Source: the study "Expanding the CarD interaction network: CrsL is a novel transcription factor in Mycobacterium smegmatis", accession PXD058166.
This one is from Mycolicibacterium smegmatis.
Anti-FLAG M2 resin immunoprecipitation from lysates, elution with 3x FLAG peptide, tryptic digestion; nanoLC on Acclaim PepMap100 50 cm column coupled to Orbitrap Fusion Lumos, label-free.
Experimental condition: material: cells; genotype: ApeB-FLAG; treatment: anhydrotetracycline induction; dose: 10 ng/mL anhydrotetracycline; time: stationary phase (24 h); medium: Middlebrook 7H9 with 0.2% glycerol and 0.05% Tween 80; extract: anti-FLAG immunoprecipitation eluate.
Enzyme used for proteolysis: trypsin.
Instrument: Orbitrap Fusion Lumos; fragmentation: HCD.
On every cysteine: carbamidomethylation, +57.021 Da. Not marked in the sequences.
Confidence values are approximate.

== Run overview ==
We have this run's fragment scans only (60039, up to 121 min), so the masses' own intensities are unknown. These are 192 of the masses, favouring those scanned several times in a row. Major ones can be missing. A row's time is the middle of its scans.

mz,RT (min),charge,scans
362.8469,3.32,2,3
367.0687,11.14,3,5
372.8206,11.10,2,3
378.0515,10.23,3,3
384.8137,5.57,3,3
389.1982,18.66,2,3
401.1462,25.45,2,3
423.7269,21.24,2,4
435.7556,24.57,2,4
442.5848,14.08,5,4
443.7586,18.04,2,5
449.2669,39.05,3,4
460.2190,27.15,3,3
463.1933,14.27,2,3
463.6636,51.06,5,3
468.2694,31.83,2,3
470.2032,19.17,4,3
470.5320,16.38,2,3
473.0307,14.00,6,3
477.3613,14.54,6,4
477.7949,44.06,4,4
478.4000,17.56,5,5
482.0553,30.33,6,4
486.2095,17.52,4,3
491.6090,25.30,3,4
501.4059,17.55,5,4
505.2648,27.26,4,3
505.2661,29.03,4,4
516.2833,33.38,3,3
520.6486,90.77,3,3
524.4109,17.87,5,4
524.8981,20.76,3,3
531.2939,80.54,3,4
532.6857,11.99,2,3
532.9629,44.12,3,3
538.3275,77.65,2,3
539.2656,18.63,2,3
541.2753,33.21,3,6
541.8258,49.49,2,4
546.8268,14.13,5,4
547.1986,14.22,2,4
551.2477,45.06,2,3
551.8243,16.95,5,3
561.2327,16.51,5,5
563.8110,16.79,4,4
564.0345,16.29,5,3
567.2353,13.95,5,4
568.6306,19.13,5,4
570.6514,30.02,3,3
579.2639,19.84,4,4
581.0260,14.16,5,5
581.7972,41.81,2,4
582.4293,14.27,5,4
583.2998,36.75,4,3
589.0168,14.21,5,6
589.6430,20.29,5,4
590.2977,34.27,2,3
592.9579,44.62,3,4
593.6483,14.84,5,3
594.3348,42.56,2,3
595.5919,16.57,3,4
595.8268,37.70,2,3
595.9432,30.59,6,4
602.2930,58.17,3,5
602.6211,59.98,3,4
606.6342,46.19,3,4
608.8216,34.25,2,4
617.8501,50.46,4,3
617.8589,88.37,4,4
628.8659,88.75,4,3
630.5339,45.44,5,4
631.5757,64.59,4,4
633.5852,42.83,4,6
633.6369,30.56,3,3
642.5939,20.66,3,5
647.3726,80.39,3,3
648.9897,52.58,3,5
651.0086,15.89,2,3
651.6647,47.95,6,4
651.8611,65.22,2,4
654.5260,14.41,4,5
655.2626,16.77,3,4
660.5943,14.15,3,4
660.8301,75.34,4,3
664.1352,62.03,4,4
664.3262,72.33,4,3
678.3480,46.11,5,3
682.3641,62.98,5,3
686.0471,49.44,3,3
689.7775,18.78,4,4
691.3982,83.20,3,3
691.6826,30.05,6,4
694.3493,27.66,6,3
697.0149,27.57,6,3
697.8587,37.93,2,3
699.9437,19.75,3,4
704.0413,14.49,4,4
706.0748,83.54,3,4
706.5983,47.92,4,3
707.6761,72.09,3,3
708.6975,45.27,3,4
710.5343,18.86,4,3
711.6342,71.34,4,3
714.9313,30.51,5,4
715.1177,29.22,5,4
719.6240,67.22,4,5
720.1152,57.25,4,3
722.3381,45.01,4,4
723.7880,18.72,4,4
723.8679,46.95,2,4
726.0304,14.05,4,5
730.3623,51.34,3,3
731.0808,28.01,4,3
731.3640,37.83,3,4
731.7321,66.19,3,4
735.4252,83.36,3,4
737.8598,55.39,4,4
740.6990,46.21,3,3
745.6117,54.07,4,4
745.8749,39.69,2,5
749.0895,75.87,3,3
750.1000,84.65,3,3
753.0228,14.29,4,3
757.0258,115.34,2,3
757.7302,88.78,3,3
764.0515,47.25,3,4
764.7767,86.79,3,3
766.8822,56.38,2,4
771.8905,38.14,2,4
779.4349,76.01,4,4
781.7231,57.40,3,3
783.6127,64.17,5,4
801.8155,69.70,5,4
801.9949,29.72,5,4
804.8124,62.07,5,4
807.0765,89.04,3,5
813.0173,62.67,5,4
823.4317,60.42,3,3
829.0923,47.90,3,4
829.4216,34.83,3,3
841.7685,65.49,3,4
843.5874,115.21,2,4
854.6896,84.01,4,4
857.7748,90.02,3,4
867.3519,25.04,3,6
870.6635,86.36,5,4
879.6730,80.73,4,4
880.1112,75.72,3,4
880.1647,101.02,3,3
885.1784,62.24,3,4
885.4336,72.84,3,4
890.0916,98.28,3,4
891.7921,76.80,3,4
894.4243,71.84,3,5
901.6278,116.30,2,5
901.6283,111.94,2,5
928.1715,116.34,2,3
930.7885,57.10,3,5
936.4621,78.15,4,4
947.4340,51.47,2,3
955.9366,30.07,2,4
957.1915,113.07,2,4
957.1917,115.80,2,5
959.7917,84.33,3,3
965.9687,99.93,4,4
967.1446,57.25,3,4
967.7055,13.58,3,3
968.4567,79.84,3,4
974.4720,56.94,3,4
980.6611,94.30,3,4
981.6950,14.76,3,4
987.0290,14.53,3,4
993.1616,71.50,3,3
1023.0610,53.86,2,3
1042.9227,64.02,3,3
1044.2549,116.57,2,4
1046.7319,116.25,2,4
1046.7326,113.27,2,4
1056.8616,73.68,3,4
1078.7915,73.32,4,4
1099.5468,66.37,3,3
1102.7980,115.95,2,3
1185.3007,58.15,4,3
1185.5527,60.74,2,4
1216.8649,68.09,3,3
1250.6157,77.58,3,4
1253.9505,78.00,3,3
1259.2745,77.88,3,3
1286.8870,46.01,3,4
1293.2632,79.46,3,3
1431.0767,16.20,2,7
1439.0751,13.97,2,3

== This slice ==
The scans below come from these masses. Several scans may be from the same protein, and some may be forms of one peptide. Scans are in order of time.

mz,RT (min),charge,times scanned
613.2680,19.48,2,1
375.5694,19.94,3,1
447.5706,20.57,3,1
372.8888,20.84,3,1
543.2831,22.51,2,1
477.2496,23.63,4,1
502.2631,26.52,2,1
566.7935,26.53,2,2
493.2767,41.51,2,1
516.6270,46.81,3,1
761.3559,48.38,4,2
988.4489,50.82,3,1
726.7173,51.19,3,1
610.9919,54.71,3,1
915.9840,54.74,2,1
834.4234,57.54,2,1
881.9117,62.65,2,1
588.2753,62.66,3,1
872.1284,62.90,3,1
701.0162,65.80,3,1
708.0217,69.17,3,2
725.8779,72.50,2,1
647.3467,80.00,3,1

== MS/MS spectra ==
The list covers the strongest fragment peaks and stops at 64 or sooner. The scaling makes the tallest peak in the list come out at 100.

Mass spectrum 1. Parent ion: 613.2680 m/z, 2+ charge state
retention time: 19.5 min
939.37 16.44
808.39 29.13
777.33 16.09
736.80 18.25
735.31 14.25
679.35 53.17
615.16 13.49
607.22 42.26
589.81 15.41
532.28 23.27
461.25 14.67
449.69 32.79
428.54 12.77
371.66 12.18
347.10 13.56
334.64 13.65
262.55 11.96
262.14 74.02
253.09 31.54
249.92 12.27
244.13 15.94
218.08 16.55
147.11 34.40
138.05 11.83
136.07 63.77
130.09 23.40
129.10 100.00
Peaks accounted for:
y5	461.25
y6	532.28
y7	679.35
y8	808.39
b3	347.10
Sequence: ADCAEFAASGAR - 90%
Source protein: proline dehydrogenase (MSMEI_4989, I7FRM7)

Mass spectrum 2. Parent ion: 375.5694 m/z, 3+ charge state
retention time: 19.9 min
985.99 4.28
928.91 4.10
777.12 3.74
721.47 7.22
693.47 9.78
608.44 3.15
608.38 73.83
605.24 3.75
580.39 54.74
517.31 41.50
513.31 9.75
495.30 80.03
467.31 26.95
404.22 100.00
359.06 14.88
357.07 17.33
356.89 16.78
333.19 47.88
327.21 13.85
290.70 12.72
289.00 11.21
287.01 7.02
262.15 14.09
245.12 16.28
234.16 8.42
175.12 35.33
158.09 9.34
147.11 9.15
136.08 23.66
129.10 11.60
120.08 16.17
Peaks accounted for:
y1	175.12
y2	262.15
y3	333.19
y4	404.22
y5	517.31
y10^2	513.31
b3	327.21
b5	495.30
b6	608.38
b7	721.47
y1-NH3	158.09
y2-NH3	245.12
a5	467.31
a6	580.39
a7	693.47
Sequence: VARPAILAASR - 99%
Source protein: proline dehydrogenase (MSMEI_4989, I7FRM7)

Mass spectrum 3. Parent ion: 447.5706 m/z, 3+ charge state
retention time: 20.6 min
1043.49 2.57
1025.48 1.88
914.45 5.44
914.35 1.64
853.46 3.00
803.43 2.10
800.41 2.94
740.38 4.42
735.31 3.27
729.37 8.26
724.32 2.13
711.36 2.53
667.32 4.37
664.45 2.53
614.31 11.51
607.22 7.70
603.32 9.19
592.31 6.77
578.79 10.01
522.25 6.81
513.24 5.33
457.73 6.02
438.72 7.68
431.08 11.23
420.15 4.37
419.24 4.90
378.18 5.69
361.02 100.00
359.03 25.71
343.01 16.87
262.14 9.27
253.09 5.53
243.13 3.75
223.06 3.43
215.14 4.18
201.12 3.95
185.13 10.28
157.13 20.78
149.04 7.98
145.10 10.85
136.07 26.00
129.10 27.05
Peaks accounted for:
y3	378.18
y5	592.31
y6	729.37
y7	800.41
y8	914.45
y8^2	457.73
y9	1043.49
y9^2	522.25
y10^2	578.79
y11^2	614.31
b2	185.13
y1-H2O	129.10
y2-NH3	201.12
y6-H2O	711.36
y9-H2O	1025.48
y9-H2O^2	513.24
a2	157.13
Sequence: IALENAHTICAK - 99%
Source protein: proline dehydrogenase (MSMEI_4989, I7FRM7)

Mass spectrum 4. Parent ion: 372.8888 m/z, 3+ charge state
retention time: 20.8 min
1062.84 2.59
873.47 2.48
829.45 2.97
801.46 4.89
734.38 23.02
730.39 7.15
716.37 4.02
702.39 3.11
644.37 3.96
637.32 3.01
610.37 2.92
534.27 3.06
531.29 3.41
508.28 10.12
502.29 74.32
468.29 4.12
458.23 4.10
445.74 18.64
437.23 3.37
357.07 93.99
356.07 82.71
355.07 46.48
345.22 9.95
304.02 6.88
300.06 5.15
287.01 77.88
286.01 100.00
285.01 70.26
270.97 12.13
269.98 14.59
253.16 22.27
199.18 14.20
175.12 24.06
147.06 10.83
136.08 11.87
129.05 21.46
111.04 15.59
Peaks accounted for:
y1	175.12
y3	345.22
y4	508.28
y5	637.32
y6	734.38
y7^2	445.74
y8^2	502.29
y6-H2O	716.37
y7-NH3^2	437.23
a2	199.18
Y immonium	136.08
Sequence: ILRPEYAVR - 99%
Source protein: Glycosyl transferase (MSMEG_0392, A0QPG7)

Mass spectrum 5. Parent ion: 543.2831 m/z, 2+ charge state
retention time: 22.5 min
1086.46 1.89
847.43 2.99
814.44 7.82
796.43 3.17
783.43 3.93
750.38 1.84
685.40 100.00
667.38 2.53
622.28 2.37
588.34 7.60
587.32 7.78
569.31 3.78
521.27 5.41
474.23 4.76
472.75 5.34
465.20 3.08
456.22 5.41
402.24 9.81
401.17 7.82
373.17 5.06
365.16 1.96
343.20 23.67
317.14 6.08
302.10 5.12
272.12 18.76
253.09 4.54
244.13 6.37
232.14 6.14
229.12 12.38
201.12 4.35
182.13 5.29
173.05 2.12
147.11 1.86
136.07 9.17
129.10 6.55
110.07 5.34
Peaks accounted for:
y2	232.14
y4	402.24
y6	588.34
y7	685.40
y7^2	343.20
y8	814.44
b2	173.05
b3	272.12
b4	401.17
y7-H2O	667.38
y8-H2O	796.43
a3	244.13
a4	373.17
internal-VE-CO	201.12
internal-VE	229.12
Sequence: GDVEPSVAVGR - 99%
Source protein: Glycosyl transferase (MSMEG_0392, A0QPG7)

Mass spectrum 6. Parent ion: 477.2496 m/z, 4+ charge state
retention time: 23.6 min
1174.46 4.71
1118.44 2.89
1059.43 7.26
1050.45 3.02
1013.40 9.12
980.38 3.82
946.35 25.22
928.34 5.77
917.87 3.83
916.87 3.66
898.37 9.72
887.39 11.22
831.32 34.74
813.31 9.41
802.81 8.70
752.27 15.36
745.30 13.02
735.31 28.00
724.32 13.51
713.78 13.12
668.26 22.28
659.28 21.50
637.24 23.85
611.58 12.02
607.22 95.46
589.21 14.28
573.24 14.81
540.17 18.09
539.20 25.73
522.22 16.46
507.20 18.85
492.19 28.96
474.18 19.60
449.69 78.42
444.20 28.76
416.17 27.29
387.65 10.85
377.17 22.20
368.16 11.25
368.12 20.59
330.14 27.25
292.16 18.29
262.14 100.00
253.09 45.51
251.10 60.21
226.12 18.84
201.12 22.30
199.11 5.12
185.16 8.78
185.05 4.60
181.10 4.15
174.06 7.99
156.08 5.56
Peaks accounted for: -
Sequence: unknown

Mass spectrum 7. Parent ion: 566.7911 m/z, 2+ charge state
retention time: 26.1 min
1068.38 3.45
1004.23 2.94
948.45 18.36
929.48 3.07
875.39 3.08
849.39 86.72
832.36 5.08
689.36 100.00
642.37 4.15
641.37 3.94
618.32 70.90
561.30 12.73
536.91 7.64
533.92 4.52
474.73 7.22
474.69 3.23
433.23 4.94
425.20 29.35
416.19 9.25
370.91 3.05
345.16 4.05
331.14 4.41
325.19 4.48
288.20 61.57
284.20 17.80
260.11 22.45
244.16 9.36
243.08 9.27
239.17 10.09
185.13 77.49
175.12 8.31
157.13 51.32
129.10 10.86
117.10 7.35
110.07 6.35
Peaks accounted for:
y1	175.12
y2	288.20
y5	561.30
y6	618.32
y7	689.36
y8	849.39
y8^2	425.20
y9	948.45
y9^2	474.73
b2	185.13
b3	284.20
y8-NH3	832.36
y8-H2O^2	416.19
a2	157.13
internal-VC	260.11
internal-VCA	331.14
Sequence: ALVCAGGTDLR - 99%
Source protein: Glycosyl transferase (MSMEG_0392, A0QPG7)

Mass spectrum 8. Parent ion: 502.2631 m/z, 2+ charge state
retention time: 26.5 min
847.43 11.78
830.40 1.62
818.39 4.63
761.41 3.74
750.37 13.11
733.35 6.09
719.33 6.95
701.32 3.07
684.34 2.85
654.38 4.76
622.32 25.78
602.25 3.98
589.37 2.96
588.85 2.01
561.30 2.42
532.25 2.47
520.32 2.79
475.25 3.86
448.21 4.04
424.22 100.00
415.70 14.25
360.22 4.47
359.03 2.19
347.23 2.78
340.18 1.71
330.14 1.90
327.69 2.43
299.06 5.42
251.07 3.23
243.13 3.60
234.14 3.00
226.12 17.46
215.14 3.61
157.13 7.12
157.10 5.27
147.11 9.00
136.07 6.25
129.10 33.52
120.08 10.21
Peaks accounted for:
y1	147.11
y3	360.22
y4	475.25
y5	622.32
y6	750.37
y7	847.43
y7^2	424.22
b2	157.10
y6-NH3	733.35
y7-NH3	830.40
y7-NH3^2	415.70
a2	129.10
internal-PQ	226.12
internal-PQFDN	602.25
internal-PQFDNV	701.32
F immonium	120.08
Sequence: GVPQFDNVK - 99%
Source protein: Glycosyl transferase (MSMEG_0392, A0QPG7)

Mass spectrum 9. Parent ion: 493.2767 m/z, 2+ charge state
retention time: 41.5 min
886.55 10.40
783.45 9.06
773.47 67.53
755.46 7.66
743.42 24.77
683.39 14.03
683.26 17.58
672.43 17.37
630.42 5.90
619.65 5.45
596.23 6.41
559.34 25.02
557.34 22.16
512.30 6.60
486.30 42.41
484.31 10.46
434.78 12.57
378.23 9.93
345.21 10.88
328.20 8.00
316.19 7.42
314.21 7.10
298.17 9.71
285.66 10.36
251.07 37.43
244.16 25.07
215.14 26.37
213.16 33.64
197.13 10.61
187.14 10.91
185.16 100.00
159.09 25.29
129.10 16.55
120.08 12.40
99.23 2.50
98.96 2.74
Peaks accounted for:
y4	486.30
y5	557.34
y6	743.42
a2	215.14
W immonium	159.09
Sequence: ELWAPITR - 75%
Source protein: Glycosyl transferase (MSMEG_0392, A0QPG7), if the peptide is right

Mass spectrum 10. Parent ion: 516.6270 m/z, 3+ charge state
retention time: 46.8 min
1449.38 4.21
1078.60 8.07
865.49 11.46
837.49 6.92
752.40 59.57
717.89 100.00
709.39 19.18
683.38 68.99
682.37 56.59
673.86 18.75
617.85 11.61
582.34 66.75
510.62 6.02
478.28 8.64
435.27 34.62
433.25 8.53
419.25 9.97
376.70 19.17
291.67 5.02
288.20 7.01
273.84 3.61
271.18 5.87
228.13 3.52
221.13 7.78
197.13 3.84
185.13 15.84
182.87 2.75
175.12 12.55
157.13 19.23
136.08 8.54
Peaks accounted for:
y1	175.12
y2	288.20
y3	435.27
y4	582.34
y4^2	291.67
y5	683.38
y9	1078.60
y10^2	617.85
y11^2	682.37
y12^2	717.89
b2	185.13
b7	752.40
b7^2	376.70
b8	865.49
b8^2	433.25
y2-NH3	271.18
y11-NH3^2	673.86
y12-NH3^2	709.39
a2	157.13
a8	837.49
p-H2O^3	510.62
internal-NL	228.13
Sequence: LAERPANLTFFLR - 99%
Source protein: proline dehydrogenase (MSMEI_4989, I7FRM7)

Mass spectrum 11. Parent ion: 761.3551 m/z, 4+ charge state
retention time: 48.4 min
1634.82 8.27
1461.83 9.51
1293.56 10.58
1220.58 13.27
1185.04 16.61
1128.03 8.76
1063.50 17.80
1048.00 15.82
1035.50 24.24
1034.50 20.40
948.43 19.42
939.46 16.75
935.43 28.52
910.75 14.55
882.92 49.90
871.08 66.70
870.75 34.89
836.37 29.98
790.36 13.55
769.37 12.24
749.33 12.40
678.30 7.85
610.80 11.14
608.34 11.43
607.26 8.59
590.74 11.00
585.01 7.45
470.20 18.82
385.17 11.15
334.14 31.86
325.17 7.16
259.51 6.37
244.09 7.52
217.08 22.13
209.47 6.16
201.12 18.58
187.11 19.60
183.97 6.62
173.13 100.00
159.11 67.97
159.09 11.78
Peaks accounted for: -
Sequence: no reliable match

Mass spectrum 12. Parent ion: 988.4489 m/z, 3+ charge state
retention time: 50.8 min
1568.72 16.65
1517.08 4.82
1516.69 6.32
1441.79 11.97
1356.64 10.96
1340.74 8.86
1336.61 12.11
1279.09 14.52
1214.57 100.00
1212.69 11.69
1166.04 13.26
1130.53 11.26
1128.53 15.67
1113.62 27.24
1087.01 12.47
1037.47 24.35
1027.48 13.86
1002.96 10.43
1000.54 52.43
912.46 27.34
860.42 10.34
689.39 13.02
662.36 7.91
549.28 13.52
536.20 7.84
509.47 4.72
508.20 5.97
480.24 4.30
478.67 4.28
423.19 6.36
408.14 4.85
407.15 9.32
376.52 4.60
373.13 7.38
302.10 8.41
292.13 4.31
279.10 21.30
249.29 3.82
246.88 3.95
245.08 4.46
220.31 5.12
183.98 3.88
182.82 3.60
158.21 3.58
Peaks accounted for:
y4	549.28
y5	662.36
y7	912.46
y8	1027.48
y9	1128.53
y11	1356.64
y13	1568.72
y17^2	1037.47
y18^2	1087.01
y19^2	1130.53
y20^2	1166.04
y21^2	1214.57
y22^2	1279.09
y23^2	1336.61
b3	292.13
b4	407.15
b5	536.20
a5	508.20
internal-DE	245.08
internal-YD	279.10
internal-YDE	408.14
Sequence: GAYDEPASVAYRDPDEVTDSYLTCLR - 99%
Source protein: proline dehydrogenase (MSMEI_4989, I7FRM7)

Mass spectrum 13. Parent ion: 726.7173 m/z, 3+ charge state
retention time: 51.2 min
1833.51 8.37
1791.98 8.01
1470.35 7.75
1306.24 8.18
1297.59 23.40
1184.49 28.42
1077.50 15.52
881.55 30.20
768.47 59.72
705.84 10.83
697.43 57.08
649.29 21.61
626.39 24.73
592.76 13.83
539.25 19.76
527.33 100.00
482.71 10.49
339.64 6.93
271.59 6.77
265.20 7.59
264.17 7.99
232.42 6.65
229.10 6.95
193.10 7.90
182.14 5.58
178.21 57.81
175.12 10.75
Peaks accounted for:
y1	175.12
y5	527.33
y5^2	264.17
y6	626.39
y7	697.43
y8	768.47
y9	881.55
b11	1184.49
b11^2	592.76
b12	1297.59
b12^2	649.29
b13^2	705.84
a2	193.10
internal-PM	229.10
Sequence: GYPMVASHDPEIIAAVPALAR - 90%
Source protein: proline dehydrogenase (MSMEI_4989, I7FRM7)

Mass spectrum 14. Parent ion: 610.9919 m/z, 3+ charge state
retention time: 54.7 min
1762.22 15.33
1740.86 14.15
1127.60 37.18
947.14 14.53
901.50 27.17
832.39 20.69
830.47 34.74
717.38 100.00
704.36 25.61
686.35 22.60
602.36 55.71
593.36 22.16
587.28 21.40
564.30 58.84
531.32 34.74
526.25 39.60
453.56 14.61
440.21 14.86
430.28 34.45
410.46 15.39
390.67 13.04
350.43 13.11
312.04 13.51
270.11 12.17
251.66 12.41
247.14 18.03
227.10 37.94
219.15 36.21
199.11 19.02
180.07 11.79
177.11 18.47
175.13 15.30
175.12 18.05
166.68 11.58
Peaks accounted for:
y1	175.12
y4	430.28
y5	531.32
y6	602.36
y7	717.38
y8	830.47
y9	901.50
y11	1127.60
y11^2	564.30
b2	247.14
b7	704.36
b6-H2O	587.28
b7-H2O	686.35
a2	219.15
internal-PE-CO	199.11
internal-PE	227.10
internal-PEALD	526.25
Sequence: FVAGETVPEALDATAALR - 99%
Source protein: proline dehydrogenase (MSMEI_4989, I7FRM7)

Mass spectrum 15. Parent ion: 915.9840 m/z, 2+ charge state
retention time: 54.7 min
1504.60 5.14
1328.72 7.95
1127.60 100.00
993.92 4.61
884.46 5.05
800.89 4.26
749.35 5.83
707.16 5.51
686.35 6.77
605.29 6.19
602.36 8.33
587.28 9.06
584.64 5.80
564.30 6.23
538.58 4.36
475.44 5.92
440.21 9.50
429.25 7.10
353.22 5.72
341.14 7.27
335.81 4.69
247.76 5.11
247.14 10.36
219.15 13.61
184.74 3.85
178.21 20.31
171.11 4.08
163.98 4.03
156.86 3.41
Same neutral mass as scan 14, in a different charge state and at about the same time. The peaks in common include scan 14's b2, y6, y11 and y11^2.
Peaks accounted for:
y6	602.36
y11	1127.60
y11^2	564.30
b2	247.14
b6	605.29
b6-H2O	587.28
b7-H2O	686.35
a2	219.15
internal-VA	171.11
Sequence: FVAGETVPEALDATAALR - 60%
Source protein: proline dehydrogenase (MSMEI_4989, I7FRM7), if the peptide is right

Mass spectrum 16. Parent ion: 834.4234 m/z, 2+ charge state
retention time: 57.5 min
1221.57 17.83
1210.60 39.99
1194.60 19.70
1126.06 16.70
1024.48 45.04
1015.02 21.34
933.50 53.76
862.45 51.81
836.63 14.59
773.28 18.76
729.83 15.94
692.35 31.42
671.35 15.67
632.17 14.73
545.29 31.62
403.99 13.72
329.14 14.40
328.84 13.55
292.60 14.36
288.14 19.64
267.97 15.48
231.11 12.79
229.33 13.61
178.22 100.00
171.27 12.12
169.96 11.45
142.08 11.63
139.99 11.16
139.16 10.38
Peaks accounted for:
y4	545.29
y5	692.35
y7	862.45
y8	933.50
y10	1210.60
b2	231.11
b3	288.14
Sequence: MVGAVNYAAVFPLCR - 99%
Source protein: Glycosyl transferase (MSMEG_0392, A0QPG7)

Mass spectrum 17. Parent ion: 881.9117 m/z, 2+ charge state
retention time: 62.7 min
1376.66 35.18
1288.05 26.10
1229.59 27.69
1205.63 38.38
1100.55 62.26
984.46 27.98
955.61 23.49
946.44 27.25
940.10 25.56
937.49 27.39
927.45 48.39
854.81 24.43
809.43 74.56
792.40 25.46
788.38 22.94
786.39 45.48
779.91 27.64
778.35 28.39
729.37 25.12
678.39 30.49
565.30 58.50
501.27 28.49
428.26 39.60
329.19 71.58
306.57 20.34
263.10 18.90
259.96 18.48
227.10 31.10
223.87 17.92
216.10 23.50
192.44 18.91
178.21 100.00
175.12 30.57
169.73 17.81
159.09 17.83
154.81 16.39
Peaks accounted for:
y1	175.12
y4	565.30
y5	678.39
y6	809.43
y7	937.49
y8	1100.55
y9	1229.59
y10	1376.66
y6-NH3	792.40
Sequence: GVDDFEYQMLYNIR - 99%
Source protein: proline dehydrogenase (MSMEI_4989, I7FRM7)

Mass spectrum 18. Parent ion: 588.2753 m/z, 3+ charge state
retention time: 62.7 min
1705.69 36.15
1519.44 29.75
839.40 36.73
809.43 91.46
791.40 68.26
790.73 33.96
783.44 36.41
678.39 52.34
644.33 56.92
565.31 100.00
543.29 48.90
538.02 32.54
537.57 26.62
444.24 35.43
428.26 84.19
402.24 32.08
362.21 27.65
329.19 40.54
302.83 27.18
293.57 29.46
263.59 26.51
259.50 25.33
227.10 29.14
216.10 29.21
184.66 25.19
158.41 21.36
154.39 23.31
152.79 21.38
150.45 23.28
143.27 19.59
Same neutral mass as scan 17, in a different charge state and at about the same time. Shared peaks include scan 17's y4, y5 and y6.
Peaks accounted for:
y3	402.24
y4	565.31
y5	678.39
y6	809.43
Sequence: GVDDFEYQMLYNIR - 90%
Source protein: proline dehydrogenase (MSMEI_4989, I7FRM7)
Apparently also in the isolation window: TNNNLADLIFTDVPGR, 3+, precursor 587.30. Ions: b2 216.10, y3 329.19, y4 428.26, y5 543.29, y6 644.33

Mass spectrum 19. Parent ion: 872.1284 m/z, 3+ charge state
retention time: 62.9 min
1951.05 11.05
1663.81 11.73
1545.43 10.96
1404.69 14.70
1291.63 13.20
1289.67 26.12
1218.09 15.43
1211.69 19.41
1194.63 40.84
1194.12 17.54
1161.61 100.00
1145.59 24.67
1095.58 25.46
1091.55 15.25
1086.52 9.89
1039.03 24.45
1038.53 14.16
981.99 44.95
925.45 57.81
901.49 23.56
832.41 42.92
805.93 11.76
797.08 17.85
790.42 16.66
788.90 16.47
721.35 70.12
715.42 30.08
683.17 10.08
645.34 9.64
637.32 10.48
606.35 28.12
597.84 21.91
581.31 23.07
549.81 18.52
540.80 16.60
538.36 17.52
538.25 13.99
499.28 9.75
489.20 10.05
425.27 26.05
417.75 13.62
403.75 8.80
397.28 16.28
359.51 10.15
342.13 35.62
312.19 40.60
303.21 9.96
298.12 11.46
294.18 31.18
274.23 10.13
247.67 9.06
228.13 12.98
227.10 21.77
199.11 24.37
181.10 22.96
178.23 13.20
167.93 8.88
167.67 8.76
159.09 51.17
Peaks accounted for:
y2	303.21
y6	715.42
y7	901.49
y9	1161.61
y9^2	581.31
y10	1289.67
y10^2	645.34
y11	1404.69
y13^2	788.90
y14	1663.81
y14^2	832.41
y15^2	925.45
y16^2	981.99
y17^2	1038.53
y19^2	1145.59
y20^2	1194.12
b3	228.13
internal-PT-H2O	181.10
internal-PT	199.11
internal-PTL-H2O	294.18
internal-PTL	312.19
internal-PTLI	425.27
internal-PTLIL	538.36
W immonium	159.09
y17^2+i	1039.03
y20^2+i	1194.63
Sequence: AGVPTLILWSTADQPYWGNQLKR - 99%
Source protein: Glycosyl transferase (MSMEG_0392, A0QPG7)

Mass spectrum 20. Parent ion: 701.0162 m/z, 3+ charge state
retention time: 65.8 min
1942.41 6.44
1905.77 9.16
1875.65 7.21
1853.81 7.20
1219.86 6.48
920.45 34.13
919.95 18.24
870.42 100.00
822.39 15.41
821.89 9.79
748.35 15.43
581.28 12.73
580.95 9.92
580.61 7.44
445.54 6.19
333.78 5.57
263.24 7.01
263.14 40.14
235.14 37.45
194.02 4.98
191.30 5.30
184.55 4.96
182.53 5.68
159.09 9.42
Peaks accounted for:
y11^2	748.35
y12^2	821.89
y13^2	870.42
y13^3	580.61
y14^2	919.95
b2	263.14
a2	235.14
W immonium	159.09
y13^3+i	580.95
y13^3+2i	581.28
y12^2+i	822.39
y14^2+i	920.45
Sequence: VYVPFGYEWYGYFVRR - 90%
Source protein: proline dehydrogenase (MSMEI_4989, I7FRM7)

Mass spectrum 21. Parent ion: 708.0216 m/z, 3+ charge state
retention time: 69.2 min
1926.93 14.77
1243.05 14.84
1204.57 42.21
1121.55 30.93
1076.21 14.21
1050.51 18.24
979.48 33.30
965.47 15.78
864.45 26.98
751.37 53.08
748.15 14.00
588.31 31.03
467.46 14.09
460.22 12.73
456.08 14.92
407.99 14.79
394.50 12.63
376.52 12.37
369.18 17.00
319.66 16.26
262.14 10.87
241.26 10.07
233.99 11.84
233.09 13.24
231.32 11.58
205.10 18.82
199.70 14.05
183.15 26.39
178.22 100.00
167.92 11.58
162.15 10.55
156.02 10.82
Peaks accounted for:
y5	588.31
y6	751.37
y7	864.45
y8	979.48
y9	1050.51
y10	1121.55
b2	233.09
a2	205.10
internal-PAAE	369.18
Sequence: MTPAAESVTIAADLYENAVR - 90%
Source protein: Glycosyl transferase (MSMEG_0392, A0QPG7)

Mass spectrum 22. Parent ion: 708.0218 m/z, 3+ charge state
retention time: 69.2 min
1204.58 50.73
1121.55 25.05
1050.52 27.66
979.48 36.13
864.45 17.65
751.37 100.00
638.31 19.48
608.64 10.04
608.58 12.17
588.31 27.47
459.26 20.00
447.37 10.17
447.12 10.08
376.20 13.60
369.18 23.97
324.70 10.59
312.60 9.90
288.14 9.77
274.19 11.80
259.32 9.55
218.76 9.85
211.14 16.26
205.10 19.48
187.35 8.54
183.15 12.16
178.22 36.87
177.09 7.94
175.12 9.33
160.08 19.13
Same precursor as scan 21 and at about the same time. The peaks in common include that scan's y5, y6, y7, y8, y9 and y10.
Peaks accounted for:
y1	175.12
y2	274.19
y4	459.26
y5	588.31
y6	751.37
y7	864.45
y8	979.48
y9	1050.52
y10	1121.55
a2	205.10
internal-PAAE	369.18
Sequence: MTPAAESVTIAADLYENAVR - 90%
Source protein: Glycosyl transferase (MSMEG_0392, A0QPG7)

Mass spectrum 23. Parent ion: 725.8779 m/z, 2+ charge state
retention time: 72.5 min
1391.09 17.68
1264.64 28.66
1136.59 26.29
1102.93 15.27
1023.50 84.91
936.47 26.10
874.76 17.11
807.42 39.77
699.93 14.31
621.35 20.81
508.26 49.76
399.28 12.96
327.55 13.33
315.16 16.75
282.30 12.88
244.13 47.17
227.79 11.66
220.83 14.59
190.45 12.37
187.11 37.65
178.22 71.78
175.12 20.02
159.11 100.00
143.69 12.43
Peaks accounted for:
y1	175.12
y3	508.26
y4	621.35
y5	807.42
y6	936.47
y7	1023.50
y8	1136.59
y10	1264.64
b2	187.11
b3	244.13
b4	315.16
a2	159.11
Sequence: SVGALSEWLFWR - 99%
Source protein: Glycosyl transferase (MSMEG_0392, A0QPG7)

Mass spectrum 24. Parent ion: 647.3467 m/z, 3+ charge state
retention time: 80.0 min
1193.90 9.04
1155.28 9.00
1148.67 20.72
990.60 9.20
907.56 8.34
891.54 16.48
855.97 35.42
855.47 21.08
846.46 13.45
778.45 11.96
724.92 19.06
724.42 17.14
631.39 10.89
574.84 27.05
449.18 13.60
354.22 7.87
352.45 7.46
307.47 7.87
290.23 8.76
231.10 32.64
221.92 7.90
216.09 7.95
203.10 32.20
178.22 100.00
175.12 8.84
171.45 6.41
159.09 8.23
Peaks accounted for:
y1	175.12
y6	778.45
y7	891.54
y8	990.60
y10	1148.67
y10^2	574.84
y11^2	631.39
y12^2	724.42
y14^2	855.47
b2	231.10
y14-H2O^2	846.46
a2	203.10
internal-FDW	449.18
W immonium	159.09
y12^2+i	724.92
y14^2+i	855.97
Sequence: TEFDWLGTVLQAYLKR - 99%
Source protein: proline dehydrogenase (MSMEI_4989, I7FRM7)

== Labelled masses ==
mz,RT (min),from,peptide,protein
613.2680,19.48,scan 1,ADCAEFAASGAR,proline dehydrogenase (I7FRM7)
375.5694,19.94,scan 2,VARPAILAASR,proline dehydrogenase (I7FRM7)
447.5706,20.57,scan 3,IALENAHTICAK,proline dehydrogenase (I7FRM7)
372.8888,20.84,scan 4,ILRPEYAVR,Glycosyl transferase (A0QPG7)
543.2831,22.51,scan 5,GDVEPSVAVGR,Glycosyl transferase (A0QPG7)
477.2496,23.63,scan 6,unknown,-
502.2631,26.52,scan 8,GVPQFDNVK,Glycosyl transferase (A0QPG7)
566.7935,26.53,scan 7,ALVCAGGTDLR,Glycosyl transferase (A0QPG7)
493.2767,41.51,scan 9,ELWAPITR (uncertain),"Glycosyl transferase (A0QPG7), if the peptide is right"
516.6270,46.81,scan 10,LAERPANLTFFLR,proline dehydrogenase (I7FRM7)
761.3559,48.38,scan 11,unknown,-
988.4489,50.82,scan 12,GAYDEPASVAYRDPDEVTDSYLTCLR,proline dehydrogenase (I7FRM7)
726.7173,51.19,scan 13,GYPMVASHDPEIIAAVPALAR,proline dehydrogenase (I7FRM7)
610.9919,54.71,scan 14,FVAGETVPEALDATAALR,proline dehydrogenase (I7FRM7)
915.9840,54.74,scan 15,FVAGETVPEALDATAALR (uncertain),"proline dehydrogenase (I7FRM7), if the peptide is right"
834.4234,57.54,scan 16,MVGAVNYAAVFPLCR,Glycosyl transferase (A0QPG7)
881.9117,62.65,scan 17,GVDDFEYQMLYNIR,proline dehydrogenase (I7FRM7)
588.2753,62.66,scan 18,GVDDFEYQMLYNIR,proline dehydrogenase (I7FRM7)
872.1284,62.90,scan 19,AGVPTLILWSTADQPYWGNQLKR,Glycosyl transferase (A0QPG7)
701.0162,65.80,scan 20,VYVPFGYEWYGYFVRR,proline dehydrogenase (I7FRM7)
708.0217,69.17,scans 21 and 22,MTPAAESVTIAADLYENAVR,Glycosyl transferase (A0QPG7)
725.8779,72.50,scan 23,SVGALSEWLFWR,Glycosyl transferase (A0QPG7)
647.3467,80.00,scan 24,TEFDWLGTVLQAYLKR,proline dehydrogenase (I7FRM7)

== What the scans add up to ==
- Scans 1, 2, 3, 10, 12, 13, 14, 17, 18, 20 and 24: 10 peptides of proline dehydrogenase (MSMEI_4989, I7FRM7). These scans cover residues 7-17, 38-55, 121-132, 162-177, 180-191, 197-222, 229-249, 254-267 and 283-311 of its 317 residues. Scan 15 may belong here too.
- Scans 4, 5, 7, 8, 16, 19, 21, 22 and 23: 8 peptides of Glycosyl transferase (MSMEG_0392, A0QPG7). These scans cover residues 99-109, 242-253, 368-402, 419-441, 465-473 and 481-500 of its 504 residues. Scan 9 may belong here too.